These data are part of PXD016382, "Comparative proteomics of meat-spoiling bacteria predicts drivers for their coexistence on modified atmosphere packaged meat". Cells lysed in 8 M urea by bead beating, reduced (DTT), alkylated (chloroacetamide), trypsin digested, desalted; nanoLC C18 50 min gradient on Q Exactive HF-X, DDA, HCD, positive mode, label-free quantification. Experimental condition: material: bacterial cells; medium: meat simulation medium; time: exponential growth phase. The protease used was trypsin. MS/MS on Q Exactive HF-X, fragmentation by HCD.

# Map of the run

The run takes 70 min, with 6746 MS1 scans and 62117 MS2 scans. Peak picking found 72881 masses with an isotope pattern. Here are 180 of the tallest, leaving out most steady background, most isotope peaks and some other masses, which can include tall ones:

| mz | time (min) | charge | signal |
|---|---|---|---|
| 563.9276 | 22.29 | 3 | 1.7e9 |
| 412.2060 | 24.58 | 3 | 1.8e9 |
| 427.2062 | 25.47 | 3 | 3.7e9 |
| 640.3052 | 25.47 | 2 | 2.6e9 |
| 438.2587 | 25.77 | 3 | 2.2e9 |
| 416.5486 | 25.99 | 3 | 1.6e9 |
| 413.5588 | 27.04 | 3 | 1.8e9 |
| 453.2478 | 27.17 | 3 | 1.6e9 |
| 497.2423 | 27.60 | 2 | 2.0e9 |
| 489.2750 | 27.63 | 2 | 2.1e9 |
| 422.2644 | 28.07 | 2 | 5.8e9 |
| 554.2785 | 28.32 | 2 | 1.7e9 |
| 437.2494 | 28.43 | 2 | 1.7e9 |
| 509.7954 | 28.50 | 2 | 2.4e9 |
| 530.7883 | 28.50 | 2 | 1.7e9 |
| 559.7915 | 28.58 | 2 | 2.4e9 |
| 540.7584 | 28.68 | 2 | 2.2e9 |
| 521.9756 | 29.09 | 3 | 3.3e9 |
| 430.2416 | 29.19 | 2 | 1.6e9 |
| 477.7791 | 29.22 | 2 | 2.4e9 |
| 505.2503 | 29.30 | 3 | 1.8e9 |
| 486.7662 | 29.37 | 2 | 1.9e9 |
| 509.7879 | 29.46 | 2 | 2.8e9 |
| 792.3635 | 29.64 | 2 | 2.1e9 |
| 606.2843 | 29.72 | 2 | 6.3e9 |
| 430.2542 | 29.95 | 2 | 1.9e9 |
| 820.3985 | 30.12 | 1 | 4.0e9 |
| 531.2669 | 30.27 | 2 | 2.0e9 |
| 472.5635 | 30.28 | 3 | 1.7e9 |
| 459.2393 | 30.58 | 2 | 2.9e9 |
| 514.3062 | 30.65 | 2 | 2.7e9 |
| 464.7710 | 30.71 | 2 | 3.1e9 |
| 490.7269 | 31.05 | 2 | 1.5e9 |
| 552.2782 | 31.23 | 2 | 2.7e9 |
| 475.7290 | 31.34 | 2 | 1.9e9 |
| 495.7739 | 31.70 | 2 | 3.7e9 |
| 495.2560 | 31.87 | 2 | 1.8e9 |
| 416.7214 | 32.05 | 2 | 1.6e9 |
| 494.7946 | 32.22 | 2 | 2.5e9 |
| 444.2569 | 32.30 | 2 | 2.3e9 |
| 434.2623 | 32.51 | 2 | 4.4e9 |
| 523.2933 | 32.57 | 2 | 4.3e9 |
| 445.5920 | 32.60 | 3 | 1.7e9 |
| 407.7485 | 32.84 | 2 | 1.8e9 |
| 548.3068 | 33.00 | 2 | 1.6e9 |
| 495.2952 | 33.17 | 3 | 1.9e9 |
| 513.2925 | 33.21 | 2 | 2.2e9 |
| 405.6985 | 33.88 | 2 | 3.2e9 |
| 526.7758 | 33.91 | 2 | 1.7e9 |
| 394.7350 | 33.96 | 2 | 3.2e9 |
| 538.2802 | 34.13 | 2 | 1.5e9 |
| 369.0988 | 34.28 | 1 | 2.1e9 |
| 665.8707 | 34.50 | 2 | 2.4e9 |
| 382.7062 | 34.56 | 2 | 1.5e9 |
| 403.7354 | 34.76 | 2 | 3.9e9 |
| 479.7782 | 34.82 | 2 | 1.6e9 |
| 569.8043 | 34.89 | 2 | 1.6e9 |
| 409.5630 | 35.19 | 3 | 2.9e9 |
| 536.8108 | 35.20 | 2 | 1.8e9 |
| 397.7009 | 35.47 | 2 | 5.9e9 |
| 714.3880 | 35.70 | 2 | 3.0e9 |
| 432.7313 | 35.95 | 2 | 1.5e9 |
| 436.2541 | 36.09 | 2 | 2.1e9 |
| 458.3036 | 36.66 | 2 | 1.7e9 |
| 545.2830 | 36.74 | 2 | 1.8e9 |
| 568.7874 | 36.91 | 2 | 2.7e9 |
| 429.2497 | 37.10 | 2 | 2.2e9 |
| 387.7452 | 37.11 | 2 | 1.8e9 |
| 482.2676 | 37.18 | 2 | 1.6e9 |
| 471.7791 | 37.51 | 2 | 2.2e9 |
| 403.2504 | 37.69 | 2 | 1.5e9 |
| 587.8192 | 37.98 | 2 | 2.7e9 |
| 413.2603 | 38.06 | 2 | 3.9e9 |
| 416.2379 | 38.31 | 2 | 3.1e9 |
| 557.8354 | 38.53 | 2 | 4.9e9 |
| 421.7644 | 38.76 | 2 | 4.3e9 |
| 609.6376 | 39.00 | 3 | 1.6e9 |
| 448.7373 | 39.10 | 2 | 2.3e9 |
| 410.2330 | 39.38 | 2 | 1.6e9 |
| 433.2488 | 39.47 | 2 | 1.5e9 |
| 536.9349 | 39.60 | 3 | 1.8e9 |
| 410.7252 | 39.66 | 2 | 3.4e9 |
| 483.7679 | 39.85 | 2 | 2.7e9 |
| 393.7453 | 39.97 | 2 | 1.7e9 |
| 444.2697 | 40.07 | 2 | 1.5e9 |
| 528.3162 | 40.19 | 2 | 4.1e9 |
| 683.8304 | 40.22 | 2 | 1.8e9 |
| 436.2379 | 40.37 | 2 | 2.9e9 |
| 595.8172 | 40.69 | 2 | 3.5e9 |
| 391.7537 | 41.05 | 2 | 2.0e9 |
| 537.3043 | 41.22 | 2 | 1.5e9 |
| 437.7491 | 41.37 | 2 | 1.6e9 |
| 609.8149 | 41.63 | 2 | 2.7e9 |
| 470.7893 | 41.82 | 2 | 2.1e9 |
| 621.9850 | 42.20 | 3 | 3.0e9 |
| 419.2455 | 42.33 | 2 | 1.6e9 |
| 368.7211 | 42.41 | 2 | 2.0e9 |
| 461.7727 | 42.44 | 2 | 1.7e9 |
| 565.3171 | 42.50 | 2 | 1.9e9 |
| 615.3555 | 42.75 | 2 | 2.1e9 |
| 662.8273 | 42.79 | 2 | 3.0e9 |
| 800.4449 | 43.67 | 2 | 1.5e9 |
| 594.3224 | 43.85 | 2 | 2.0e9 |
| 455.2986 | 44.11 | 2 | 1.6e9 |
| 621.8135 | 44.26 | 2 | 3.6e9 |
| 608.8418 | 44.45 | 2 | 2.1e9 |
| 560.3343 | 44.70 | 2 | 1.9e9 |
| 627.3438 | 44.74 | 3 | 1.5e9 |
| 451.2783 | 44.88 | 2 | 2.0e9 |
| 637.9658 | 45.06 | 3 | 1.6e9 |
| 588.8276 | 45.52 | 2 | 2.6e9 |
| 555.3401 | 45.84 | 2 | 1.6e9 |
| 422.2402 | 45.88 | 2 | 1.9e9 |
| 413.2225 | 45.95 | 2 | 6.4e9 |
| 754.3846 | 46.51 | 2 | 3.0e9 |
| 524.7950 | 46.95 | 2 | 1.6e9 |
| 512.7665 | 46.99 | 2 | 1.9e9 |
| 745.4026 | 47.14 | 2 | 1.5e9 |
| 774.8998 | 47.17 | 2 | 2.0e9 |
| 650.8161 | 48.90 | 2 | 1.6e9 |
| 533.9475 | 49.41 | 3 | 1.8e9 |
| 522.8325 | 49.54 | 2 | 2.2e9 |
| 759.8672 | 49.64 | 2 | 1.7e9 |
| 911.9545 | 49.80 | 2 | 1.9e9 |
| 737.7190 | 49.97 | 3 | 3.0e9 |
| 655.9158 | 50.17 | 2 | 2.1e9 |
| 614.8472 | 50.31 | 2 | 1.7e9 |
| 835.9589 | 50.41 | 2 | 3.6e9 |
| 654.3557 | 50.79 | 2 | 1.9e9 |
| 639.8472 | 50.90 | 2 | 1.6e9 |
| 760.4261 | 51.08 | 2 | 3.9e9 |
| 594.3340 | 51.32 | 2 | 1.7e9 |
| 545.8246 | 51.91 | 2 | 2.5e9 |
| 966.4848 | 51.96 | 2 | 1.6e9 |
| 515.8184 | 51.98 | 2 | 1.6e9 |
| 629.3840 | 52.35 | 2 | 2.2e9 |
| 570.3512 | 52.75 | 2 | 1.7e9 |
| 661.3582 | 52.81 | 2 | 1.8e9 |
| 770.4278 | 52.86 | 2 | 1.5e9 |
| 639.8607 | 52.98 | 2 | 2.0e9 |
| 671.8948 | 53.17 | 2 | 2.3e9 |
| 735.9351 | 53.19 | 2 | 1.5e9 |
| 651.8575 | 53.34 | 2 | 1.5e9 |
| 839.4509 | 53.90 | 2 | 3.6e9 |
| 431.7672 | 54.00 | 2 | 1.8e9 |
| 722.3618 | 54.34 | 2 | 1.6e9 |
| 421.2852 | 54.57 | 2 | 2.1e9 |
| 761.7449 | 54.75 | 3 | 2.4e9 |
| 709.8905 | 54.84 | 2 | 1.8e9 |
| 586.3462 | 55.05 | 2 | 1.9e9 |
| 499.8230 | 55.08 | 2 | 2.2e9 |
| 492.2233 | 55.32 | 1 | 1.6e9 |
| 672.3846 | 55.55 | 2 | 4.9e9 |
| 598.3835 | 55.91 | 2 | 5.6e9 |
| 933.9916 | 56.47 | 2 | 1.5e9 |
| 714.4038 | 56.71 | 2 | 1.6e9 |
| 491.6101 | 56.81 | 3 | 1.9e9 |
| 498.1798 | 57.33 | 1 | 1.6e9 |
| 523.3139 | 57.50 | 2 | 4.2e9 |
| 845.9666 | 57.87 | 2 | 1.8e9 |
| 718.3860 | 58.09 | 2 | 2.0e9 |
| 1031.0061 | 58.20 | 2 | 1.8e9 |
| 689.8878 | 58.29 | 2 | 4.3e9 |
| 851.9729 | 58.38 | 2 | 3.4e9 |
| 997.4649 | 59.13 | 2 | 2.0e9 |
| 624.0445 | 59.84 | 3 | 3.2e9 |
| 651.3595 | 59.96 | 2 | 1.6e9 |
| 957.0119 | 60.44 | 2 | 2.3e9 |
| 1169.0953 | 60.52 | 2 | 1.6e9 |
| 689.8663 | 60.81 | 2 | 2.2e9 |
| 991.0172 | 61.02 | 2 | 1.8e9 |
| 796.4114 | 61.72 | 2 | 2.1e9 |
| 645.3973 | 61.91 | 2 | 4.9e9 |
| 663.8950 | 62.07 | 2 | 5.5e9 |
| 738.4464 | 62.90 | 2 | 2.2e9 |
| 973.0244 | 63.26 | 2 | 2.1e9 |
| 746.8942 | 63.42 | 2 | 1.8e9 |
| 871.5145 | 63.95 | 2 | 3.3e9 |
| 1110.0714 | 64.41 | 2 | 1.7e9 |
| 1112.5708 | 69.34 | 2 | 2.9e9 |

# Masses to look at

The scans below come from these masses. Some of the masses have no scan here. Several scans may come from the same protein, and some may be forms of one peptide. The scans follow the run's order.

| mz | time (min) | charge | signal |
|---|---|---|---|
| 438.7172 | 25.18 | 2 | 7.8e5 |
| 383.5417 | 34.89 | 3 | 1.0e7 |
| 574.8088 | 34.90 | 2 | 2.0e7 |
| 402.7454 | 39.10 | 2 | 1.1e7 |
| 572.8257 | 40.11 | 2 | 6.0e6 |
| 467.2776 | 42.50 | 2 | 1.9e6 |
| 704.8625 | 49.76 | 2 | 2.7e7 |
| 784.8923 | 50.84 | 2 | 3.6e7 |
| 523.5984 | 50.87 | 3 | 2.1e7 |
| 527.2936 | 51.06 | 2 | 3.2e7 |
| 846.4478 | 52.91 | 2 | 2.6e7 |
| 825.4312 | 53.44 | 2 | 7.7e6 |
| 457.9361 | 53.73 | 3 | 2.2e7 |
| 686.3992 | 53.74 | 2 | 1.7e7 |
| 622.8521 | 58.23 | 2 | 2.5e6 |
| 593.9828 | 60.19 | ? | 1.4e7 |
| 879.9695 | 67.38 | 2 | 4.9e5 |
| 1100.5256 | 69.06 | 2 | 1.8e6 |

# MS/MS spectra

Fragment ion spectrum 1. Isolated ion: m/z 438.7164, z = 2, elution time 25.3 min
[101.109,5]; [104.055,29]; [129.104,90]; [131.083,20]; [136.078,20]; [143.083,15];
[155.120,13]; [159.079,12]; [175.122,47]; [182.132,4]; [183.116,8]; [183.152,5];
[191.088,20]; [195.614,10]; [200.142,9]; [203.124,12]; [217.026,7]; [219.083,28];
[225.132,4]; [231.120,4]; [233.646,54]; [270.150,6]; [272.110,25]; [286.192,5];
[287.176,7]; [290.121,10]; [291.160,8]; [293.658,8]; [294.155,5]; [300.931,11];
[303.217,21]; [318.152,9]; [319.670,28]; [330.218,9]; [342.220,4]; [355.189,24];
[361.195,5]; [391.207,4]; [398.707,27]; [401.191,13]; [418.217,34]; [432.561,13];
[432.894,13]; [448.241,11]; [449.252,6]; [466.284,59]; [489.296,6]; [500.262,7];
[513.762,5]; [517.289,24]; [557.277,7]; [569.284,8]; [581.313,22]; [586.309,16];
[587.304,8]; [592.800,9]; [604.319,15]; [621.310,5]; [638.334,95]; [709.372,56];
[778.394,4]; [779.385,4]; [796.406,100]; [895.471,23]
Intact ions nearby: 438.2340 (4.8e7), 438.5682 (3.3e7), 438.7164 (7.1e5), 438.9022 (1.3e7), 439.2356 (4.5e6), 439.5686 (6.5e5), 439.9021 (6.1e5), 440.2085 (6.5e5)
Proposed sequence: no confident match

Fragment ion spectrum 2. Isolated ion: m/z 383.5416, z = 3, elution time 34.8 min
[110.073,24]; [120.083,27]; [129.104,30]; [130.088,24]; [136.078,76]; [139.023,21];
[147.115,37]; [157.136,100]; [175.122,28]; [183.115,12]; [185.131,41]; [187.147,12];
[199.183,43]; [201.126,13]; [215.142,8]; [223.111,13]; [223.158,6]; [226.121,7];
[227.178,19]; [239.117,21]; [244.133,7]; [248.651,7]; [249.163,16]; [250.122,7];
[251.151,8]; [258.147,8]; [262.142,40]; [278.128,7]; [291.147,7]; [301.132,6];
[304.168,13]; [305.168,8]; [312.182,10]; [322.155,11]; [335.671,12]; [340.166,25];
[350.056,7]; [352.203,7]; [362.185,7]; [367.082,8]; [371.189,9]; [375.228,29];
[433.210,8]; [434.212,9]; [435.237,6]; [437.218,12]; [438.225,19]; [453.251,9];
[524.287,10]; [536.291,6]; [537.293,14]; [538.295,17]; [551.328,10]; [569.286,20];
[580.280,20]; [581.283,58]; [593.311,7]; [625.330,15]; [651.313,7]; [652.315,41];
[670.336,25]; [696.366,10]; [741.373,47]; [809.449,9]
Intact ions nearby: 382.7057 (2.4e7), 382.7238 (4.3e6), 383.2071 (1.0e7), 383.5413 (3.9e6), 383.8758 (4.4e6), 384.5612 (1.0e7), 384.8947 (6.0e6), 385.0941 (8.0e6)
Proposed sequence: TTHIASYLDK (confident)
Source protein: 16S rRNA (cytosine(967)-C(5))-methyltransferase (rsmB, A0AAW8R7F2)
Ions assigned:
147.115,y1+
262.142,y2+
375.228,y3+
538.295,y4+
625.330,y5+
696.366,y6+
809.449,y7+
340.166,b3+
453.251,b4+
524.287,b5+
129.104,y1-H2O+
130.088,y1-NH3+
244.133,y2-H2O+
322.155,b3-H2O+
435.237,b4-H2O+
593.311,b6-H2O+
352.203,internal THI
110.073,imm(H)
136.078,imm(Y)

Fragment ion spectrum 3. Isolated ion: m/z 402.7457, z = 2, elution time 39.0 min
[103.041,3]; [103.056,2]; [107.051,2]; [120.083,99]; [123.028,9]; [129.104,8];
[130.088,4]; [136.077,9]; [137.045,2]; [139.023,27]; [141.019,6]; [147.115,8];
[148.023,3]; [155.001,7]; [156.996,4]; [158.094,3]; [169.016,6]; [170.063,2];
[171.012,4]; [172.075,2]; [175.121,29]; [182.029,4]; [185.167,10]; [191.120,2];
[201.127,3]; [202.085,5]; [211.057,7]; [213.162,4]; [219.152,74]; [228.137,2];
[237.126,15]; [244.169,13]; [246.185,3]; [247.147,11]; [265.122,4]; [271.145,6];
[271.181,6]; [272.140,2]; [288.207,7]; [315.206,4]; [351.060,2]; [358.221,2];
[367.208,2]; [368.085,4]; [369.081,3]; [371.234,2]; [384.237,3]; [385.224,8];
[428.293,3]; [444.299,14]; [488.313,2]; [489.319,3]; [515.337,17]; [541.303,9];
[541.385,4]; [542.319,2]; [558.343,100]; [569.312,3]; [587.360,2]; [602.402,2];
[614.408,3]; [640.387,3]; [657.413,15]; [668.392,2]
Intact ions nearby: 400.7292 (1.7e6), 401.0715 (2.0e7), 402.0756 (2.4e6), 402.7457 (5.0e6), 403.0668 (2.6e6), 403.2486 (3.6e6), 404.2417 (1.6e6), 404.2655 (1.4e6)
Proposed sequence: FVNGVLR (confident)
Source protein: 16S rRNA (cytosine(967)-C(5))-methyltransferase (rsmB, A0AAW8R7F2)
Ions assigned:
175.121,y1+
288.207,y2+
444.299,y4+
558.343,y5+
657.413,y6+
247.147,b2+
158.094,y1-NH3+
271.181,y2-NH3+
640.387,y6-NH3+
219.152,a2+
172.075,internal NG
185.167,internal VL-CO
213.162,internal VL
271.145,internal VNG
120.083,imm(F)

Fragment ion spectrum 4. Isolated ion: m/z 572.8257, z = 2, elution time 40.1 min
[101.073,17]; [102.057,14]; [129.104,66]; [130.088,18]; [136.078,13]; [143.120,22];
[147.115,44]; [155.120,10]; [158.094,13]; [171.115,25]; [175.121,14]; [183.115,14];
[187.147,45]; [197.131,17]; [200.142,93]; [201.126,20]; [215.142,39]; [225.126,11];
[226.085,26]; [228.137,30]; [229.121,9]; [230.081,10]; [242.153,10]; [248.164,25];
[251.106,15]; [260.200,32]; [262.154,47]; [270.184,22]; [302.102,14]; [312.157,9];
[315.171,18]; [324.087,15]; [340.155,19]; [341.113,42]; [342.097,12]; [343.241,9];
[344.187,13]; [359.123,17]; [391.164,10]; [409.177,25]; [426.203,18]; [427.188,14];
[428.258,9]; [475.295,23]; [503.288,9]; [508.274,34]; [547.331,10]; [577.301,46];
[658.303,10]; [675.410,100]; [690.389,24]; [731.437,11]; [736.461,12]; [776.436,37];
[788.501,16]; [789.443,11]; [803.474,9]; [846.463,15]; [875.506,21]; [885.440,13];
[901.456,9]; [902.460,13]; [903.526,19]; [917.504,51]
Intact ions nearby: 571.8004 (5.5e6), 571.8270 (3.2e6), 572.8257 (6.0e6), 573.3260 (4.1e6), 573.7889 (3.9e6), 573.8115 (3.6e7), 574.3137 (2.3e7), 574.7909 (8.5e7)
Proposed sequence: NIADIKDDIK (probable)
Source protein: 16S rRNA (cytosine(967)-C(5))-methyltransferase (rsmB, A0AAW8R7F2)
Ions assigned:
147.115,y1+
260.200,y2+
731.437,y6+
846.463,y7+
917.504,y8+
228.137,b2+
885.440,b8+
129.104,y1-H2O+
130.088,y1-NH3+
200.142,a2+
428.258,internal ADIK

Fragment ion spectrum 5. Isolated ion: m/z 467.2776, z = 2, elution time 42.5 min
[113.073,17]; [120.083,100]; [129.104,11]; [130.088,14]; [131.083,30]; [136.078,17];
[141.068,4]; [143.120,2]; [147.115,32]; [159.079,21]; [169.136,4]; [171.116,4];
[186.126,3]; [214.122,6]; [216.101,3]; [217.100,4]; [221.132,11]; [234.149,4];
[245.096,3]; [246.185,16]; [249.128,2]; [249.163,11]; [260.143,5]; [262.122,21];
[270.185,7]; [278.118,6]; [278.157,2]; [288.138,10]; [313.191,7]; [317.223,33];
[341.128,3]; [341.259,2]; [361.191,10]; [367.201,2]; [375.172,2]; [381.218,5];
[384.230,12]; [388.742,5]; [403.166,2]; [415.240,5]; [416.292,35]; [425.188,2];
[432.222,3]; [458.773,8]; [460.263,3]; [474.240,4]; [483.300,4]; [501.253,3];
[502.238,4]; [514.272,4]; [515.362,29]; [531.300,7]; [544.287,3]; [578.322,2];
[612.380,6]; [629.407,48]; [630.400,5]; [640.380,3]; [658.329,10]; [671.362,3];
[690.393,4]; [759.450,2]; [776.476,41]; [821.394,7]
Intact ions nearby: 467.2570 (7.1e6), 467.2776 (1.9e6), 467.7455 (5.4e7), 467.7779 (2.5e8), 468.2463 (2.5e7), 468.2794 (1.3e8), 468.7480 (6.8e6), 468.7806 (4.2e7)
Proposed sequence: no reliable match

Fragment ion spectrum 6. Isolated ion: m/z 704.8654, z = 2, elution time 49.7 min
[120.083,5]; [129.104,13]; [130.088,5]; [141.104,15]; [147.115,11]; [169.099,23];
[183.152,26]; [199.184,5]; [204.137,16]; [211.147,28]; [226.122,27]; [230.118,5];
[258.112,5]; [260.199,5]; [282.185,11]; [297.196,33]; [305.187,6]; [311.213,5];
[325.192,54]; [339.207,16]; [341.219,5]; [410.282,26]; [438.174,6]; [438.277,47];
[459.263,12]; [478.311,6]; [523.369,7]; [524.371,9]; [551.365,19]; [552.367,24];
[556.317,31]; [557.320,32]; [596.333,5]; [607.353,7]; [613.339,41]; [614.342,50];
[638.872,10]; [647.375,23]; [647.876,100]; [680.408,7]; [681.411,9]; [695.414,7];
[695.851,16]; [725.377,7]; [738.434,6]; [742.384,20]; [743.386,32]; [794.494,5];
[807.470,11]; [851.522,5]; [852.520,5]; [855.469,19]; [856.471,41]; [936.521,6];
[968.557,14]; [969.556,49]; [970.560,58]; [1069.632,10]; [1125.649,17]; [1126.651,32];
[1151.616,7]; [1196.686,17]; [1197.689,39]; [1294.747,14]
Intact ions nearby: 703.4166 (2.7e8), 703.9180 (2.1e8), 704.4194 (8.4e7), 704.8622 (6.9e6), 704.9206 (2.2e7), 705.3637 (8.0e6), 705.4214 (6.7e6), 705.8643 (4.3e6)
Proposed sequence: QENTETVEAFLK (probable)
Source protein: 16S rRNA (cytosine(967)-C(5))-methyltransferase (rsmB, A0AAW8R7F2)
Ions assigned:
147.115,y1+
260.199,y2+
478.311,y4+
607.353,y5+
807.470,y7+
936.521,y8+
1151.616,y10+
258.112,b2+
129.104,y1-H2O+
130.088,y1-NH3+
230.118,a2+
695.851,parent-H2O++
120.083,imm(F)
Likely also present: IPAGVLLEGPPGTGK, 2+, precursor 703.42. Ions: y2+ 204.137, b2+ 211.147, b3+ 282.185, y3+ 305.187, b4+ 339.207, b5+ 438.277, y5+ 459.263, b6+ 551.365, y6+ 556.317, y7+ 613.339, y8+ 742.384, y9+ 855.469, y10+ 968.557

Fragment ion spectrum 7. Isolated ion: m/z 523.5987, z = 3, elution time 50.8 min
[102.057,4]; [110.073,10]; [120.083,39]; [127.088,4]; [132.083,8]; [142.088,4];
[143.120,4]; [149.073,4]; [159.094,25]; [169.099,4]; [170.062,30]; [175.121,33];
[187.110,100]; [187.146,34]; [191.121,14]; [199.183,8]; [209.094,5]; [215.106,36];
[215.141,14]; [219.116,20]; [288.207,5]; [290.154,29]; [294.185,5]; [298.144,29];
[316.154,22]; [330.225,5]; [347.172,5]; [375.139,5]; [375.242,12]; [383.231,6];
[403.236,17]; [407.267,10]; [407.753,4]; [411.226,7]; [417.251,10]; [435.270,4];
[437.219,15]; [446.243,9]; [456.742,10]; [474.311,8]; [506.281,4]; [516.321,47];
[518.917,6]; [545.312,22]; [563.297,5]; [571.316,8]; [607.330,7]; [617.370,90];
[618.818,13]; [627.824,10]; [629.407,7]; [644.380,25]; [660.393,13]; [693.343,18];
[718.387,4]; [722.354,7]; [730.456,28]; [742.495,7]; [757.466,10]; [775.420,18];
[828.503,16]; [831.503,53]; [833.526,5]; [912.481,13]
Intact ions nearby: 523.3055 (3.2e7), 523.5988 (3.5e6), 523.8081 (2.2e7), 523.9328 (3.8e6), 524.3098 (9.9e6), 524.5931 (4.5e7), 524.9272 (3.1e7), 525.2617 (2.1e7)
Proposed sequence: KVDEVFEDGLFDR (probable)
Source protein: 16S rRNA (cytosine(967)-C(5))-methyltransferase (rsmB, A0AAW8R7F2)
Ions assigned:
175.121,y1+
437.219,y3+
219.116,y3++
607.330,y5+
722.354,y6+
571.316,b5+
718.387,b6+
102.057,imm(E)
120.083,imm(F)
Likely also present: FAALVVVGDR, 2+, precursor 523.81. Ions: b3+ 290.154, y3+ 347.172, b4+ 403.236, y4+ 446.243, y5+ 545.312, y6+ 644.380, b8+ 757.466, y8+ 828.503

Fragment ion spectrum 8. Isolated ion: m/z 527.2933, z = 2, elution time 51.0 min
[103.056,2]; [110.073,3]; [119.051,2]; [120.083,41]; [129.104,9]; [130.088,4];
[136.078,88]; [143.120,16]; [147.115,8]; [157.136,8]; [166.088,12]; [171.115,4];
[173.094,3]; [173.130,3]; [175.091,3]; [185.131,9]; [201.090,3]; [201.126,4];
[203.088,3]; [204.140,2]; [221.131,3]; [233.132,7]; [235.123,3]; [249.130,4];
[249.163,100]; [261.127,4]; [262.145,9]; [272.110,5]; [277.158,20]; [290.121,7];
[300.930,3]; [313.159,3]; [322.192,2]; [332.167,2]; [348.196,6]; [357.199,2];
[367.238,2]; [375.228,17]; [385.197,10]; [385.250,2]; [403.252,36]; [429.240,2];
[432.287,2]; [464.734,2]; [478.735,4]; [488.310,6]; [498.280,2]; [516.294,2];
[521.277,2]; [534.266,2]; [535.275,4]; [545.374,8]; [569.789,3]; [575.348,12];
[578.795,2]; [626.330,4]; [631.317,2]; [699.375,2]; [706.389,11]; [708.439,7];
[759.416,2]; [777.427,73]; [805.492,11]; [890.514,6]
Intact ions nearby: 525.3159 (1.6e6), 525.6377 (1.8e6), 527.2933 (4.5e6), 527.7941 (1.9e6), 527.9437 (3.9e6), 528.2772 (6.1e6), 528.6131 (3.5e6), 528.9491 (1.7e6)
Proposed sequence: YIAMSILDK (confident)
Source protein: 16S rRNA (cytosine(967)-C(5))-methyltransferase (rsmB, A0AAW8R7F2)
Ions assigned:
147.115,y1+
262.145,y2+
375.228,y3+
488.310,y4+
575.348,y5+
706.389,y6+
777.427,y7+
890.514,y8+
277.158,b2+
348.196,b3+
129.104,y1-H2O+
130.088,y1-NH3+
759.416,y7-H2O+
249.163,a2+
157.136,internal IA-CO
173.130,internal SI-CO
175.091,internal AM-CO
185.131,internal IA
201.126,internal SI
203.088,internal AM
272.110,internal AMS-H2O
290.121,internal AMS
332.167,internal MSI
429.240,internal SILD
136.078,imm(Y)

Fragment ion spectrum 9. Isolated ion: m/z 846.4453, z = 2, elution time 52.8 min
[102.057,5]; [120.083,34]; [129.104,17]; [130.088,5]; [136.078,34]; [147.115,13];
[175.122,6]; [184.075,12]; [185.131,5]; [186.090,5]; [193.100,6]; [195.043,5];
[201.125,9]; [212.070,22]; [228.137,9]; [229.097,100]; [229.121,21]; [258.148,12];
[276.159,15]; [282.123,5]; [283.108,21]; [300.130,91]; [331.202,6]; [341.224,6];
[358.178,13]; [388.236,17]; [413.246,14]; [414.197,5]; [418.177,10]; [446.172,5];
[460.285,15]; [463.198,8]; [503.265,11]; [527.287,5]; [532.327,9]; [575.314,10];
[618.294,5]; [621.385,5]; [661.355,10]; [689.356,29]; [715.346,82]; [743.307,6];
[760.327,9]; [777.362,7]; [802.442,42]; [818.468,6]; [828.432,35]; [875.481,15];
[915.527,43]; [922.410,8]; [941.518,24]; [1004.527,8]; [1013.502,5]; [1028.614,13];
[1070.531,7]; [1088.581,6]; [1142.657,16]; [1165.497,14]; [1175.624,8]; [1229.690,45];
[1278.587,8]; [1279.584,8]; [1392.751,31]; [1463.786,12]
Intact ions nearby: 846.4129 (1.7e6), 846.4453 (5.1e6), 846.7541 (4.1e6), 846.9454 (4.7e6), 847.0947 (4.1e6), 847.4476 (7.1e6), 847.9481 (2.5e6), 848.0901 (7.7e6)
Proposed sequence: NNAYSNLLLNDAIEK (confident)
Source protein: 16S rRNA (cytosine(967)-C(5))-methyltransferase (rsmB, A0AAW8R7F2)
Ions assigned:
147.115,y1+
276.159,y2+
460.285,y4+
575.314,y5+
689.356,y6+
802.442,y7+
915.527,y8+
1028.614,y9+
1142.657,y10+
1229.690,y11+
1392.751,y12+
1463.786,y13+
229.097,b2+
300.130,b3+
463.198,b4+
777.362,b7+
129.104,y1-H2O+
130.088,y1-NH3+
258.148,y2-H2O+
212.070,b2-NH3+
282.123,b3-H2O+
283.108,b3-NH3+
446.172,b4-NH3+
760.327,b7-NH3+
185.131,internal AI
186.090,internal NA
228.137,internal NL
341.224,internal NLL
102.057,imm(E)
136.078,imm(Y)
Likely also present: GALKEEANAEGYESFIIPDDVGGR, 3+, precursor 846.42. Ions: y1+ 175.122, y4+ 388.236, y5+ 503.265, y6+ 618.294, y7+ 715.346, y8+ 828.432, y9+ 941.518, b10+ 1013.502, b11+ 1070.531, y10+ 1088.581, y11+ 1175.624

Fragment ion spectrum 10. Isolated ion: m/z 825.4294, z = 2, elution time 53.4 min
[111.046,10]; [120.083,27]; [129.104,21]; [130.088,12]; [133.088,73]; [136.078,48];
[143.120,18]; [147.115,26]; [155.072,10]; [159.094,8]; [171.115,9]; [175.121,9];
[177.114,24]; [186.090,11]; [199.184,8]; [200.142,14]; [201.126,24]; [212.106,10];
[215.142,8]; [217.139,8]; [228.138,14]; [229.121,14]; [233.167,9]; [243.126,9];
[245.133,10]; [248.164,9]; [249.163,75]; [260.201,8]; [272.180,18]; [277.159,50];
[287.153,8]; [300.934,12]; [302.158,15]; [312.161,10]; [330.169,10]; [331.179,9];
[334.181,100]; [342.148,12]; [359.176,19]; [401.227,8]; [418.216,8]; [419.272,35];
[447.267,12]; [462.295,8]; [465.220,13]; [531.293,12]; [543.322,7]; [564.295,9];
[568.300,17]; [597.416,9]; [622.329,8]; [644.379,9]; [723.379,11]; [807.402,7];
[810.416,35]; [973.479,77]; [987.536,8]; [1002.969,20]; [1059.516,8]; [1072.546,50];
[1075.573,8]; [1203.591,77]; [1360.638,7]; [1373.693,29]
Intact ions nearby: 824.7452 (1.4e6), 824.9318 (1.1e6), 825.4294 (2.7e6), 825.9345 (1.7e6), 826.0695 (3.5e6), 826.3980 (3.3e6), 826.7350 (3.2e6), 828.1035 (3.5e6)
Proposed sequence: LYGIMVYSTC[+57.0215]TITK (confident)
Source protein: 16S rRNA (cytosine(967)-C(5))-methyltransferase (rsmB, A0AAW8R7F2)
Ions assigned:
147.115,y1+
248.164,y2+
462.295,y4+
622.329,y5+
723.379,y6+
810.416,y7+
973.479,y8+
1072.546,y9+
1203.591,y10+
1373.693,y12+
277.159,b2+
334.181,b3+
447.267,b4+
129.104,y1-H2O+
130.088,y1-NH3+
249.163,a2+
419.272,a4+
143.120,internal GI-CO
171.115,internal GI
215.142,internal TI
217.139,internal IM-CO
245.133,internal IM
302.158,internal GIM
401.227,internal GIMV
465.220,internal YGIM
136.078,imm(Y)

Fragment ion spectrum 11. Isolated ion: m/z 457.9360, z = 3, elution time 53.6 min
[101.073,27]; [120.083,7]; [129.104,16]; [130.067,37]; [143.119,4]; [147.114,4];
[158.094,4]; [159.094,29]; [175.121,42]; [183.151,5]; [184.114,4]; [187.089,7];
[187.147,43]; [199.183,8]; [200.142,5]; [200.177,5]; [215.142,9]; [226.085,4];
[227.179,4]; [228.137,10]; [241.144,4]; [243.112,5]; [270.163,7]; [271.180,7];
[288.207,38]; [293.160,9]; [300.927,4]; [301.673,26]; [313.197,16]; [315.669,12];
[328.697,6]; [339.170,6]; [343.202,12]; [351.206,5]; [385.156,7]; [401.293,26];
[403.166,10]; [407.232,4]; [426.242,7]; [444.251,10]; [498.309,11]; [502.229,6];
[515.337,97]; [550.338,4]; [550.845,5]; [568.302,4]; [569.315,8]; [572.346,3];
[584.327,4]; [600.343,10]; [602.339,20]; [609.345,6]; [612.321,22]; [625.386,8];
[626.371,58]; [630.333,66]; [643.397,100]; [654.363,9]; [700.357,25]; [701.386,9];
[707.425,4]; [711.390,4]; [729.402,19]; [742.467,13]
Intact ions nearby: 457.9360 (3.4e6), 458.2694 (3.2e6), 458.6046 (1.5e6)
Proposed sequence: KVDTWVQNLLR (confident)
Source protein: 16S rRNA (cytosine(967)-C(5))-methyltransferase (rsmB, A0AAW8R7F2)
Ions assigned:
175.121,y1+
288.207,y2+
401.293,y3+
515.337,y4+
643.397,y5+
742.467,y6+
343.202,b3+
444.251,b4+
630.333,b5+
315.669,b5++
729.402,b6+
158.094,y1-NH3+
271.180,y2-NH3+
498.309,y4-NH3+
626.371,y5-NH3+
426.242,b4-H2O+
612.321,b5-H2O+
711.390,b6-H2O+
200.177,a2+
602.339,a5+
199.183,internal LL-CO
200.142,internal VQ-CO
227.179,internal LL
228.137,internal VQ
243.112,internal QN
385.156,internal DTW-H2O
403.166,internal DTW
101.073,imm(Q)
159.094,imm(W)

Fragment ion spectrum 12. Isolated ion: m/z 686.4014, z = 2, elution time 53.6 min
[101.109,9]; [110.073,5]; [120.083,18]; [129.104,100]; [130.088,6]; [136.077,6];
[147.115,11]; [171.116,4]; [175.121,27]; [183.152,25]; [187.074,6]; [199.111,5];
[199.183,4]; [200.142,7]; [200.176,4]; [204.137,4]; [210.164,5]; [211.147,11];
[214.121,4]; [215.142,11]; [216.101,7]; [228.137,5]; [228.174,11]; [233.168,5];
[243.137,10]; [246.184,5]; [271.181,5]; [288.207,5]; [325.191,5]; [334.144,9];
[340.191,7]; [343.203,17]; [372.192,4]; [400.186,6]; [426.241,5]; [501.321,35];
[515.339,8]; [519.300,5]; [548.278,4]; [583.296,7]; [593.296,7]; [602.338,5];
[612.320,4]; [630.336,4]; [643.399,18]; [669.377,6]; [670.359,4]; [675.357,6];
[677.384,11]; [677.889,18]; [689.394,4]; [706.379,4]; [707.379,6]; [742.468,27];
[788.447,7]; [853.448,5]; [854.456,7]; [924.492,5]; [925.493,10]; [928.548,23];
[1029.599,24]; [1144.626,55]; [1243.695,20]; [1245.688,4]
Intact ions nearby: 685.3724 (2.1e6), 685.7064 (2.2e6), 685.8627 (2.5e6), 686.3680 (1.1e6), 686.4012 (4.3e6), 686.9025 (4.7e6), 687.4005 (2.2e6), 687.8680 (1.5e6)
Same neutral mass as scan 11, at another charge and at about the same time. Shared peaks include scan 11's b3+, b5+, y1+, y2+, y4+, y5+ and y6+.
Proposed sequence: KVDTWVQNLLR (confident)
Source protein: 16S rRNA (cytosine(967)-C(5))-methyltransferase (rsmB, A0AAW8R7F2)
Ions assigned:
175.121,y1+
288.207,y2+
515.339,y4+
643.399,y5+
742.468,y6+
928.548,y7+
1029.599,y8+
1144.626,y9+
1243.695,y10+
228.174,b2+
343.203,b3+
630.336,b5+
271.181,y2-NH3+
210.164,b2-H2O+
211.147,b2-NH3+
325.191,b3-H2O+
426.241,b4-H2O+
612.320,b5-H2O+
101.109,a1+
200.176,a2+
602.338,a5+
677.889,parent-NH3++
200.142,internal VQ-CO
228.137,internal VQ
Likely also present: GEFIAFIGTSGSGK, 2+, precursor 685.86. Ions: y1+ 147.115, b2+ 187.074, y2+ 204.137, b3+ 334.144, y7+ 593.296, y8+ 706.379, y9+ 853.448, y10+ 924.492

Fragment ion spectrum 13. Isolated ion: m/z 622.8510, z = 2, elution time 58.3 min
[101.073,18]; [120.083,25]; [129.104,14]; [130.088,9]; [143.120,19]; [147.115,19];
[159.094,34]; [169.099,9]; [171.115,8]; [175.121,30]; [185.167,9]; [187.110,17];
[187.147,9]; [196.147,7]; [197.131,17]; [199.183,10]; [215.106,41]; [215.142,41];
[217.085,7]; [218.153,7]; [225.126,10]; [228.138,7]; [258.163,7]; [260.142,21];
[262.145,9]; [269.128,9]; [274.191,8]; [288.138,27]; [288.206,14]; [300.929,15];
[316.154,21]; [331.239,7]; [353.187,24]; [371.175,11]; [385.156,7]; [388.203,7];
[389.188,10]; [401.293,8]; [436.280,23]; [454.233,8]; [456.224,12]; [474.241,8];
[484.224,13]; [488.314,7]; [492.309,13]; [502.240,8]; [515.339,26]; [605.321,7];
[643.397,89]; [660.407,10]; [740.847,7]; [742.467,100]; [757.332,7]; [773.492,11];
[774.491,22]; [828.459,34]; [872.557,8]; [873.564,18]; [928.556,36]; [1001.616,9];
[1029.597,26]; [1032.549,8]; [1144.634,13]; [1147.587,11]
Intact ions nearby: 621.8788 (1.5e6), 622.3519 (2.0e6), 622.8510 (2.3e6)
Proposed sequence: VDTWVQNLLR with an M+1 precursor (confident)
Source protein: 16S rRNA (cytosine(967)-C(5))-methyltransferase (rsmB, A0AAW8R7F2)
Ions assigned:
175.121,y1+
288.206,y2+
401.293,y3+
515.339,y4+
643.397,y5+
742.467,y6+
928.556,y7+
1029.597,y8+
1144.634,y9+
215.106,b2+
316.154,b3+
502.240,b4+
484.224,b4-H2O+
187.110,a2+
474.241,a4+
101.073,imm(Q)
159.094,imm(W)

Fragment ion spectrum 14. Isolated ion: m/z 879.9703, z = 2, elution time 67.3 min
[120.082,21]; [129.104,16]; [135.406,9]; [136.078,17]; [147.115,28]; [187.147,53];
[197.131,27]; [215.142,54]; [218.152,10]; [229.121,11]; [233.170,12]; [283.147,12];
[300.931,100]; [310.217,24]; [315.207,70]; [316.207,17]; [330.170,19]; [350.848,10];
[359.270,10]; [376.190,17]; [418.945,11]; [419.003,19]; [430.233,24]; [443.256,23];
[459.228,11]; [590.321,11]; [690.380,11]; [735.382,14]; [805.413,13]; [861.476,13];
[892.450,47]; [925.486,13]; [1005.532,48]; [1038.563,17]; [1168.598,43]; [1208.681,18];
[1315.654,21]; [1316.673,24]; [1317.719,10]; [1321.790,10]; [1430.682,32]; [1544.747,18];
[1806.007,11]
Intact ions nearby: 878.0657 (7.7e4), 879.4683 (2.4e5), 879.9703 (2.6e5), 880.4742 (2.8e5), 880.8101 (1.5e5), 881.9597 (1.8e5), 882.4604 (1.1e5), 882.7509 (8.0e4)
Proposed sequence: ITLDFYLSDFIDPAK with an M+1 precursor (confident)
Source protein: 16S rRNA (cytosine(967)-C(5))-methyltransferase (rsmB, A0AAW8R7F2)
Ions assigned:
147.115,y1+
218.152,y2+
315.207,y3+
430.233,y4+
690.380,y6+
805.413,y7+
892.450,y8+
1005.532,y9+
1168.598,y10+
1315.654,y11+
1430.682,y12+
215.142,b2+
443.256,b4+
590.321,b5+
129.104,y1-H2O+
197.131,b2-H2O+
310.217,b3-H2O+
735.382,b6-H2O+
187.147,a2+
229.121,internal LD
330.170,internal TLD
376.190,internal LDF
120.082,imm(F)
136.078,imm(Y)

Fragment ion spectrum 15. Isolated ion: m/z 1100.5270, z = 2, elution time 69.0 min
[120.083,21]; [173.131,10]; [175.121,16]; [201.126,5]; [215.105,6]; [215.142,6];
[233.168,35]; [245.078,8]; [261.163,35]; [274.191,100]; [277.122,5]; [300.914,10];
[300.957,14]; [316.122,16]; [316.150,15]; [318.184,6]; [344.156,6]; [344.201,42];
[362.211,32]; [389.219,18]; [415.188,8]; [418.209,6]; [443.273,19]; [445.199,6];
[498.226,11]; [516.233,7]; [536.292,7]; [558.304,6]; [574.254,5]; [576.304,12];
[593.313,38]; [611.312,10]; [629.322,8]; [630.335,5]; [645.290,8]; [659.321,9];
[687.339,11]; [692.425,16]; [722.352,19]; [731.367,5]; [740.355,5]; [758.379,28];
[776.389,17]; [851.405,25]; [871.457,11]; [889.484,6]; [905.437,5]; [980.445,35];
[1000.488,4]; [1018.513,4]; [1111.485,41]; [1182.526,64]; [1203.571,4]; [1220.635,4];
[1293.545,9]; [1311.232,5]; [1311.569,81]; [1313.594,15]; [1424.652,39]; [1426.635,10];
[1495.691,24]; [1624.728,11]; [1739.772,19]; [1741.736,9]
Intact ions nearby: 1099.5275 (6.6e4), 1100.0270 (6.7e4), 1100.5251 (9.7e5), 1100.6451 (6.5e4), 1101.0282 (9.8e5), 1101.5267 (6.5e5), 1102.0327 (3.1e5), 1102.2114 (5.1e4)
Proposed sequence: FLTVDEAIEAMEEEGFDVR (confident)
Source protein: 16S rRNA (cytosine(967)-C(5))-methyltransferase (rsmB, A0AAW8R7F2)
Ions assigned:
175.121,y1+
274.191,y2+
389.219,y3+
536.292,y4+
593.313,y5+
722.352,y6+
851.405,y7+
980.445,y8+
1111.485,y9+
1182.526,y10+
1311.569,y11+
1424.652,y12+
1495.691,y13+
1624.728,y14+
1739.772,y15+
261.163,b2+
362.211,b3+
576.304,b5+
776.389,b7+
889.484,b8+
1018.513,b9+
1293.545,y11-H2O+
344.201,b3-H2O+
443.273,b4-H2O+
558.304,b5-H2O+
687.339,b6-H2O+
758.379,b7-H2O+
871.457,b8-H2O+
233.168,a2+
173.131,internal TV-CO
201.126,internal TV
215.105,internal VD
215.142,internal LT
245.078,internal DE
415.188,internal VDEA
445.199,internal TVDE
120.083,imm(F)

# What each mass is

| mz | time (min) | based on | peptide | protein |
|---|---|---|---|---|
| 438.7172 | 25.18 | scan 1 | not assigned | - |
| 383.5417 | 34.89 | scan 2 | TTHIASYLDK | rsmB |
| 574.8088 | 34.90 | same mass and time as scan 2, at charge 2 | TTHIASYLDK | rsmB |
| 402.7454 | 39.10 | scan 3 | FVNGVLR | rsmB |
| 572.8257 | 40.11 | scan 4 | NIADIKDDIK | rsmB |
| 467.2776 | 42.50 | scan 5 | not assigned | - |
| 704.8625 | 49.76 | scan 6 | QENTETVEAFLK | rsmB |
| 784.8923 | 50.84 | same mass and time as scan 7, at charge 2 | KVDEVFEDGLFDR | rsmB |
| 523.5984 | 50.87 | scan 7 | KVDEVFEDGLFDR | rsmB |
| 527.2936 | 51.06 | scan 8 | YIAMSILDK | rsmB |
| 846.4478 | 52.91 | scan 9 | NNAYSNLLLNDAIEK | rsmB |
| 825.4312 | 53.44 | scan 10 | LYGIMVYSTC[+57.0215]TITK | rsmB |
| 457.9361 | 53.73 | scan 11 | KVDTWVQNLLR | rsmB |
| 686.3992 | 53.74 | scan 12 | KVDTWVQNLLR | rsmB |
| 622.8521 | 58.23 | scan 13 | VDTWVQNLLR with an M+1 precursor | rsmB |
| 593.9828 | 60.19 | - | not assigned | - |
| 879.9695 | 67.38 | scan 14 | ITLDFYLSDFIDPAK with an M+1 precursor | rsmB |
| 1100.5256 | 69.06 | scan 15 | FLTVDEAIEAMEEEGFDVR | rsmB |

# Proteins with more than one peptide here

- Scans 2, 3, 4, 6, 7, 8, 9, 10, 11, 12, 13, 14 and 15: 12 peptides of 16S rRNA (cytosine(967)-C(5))-methyltransferase (rsmB, A0AAW8R7F2). These scans cover residues 18-26, 30-44, 67-92, 128-134, 143-152, 198-216, 276-285, 326-338 and 386-411 of its 459 residues.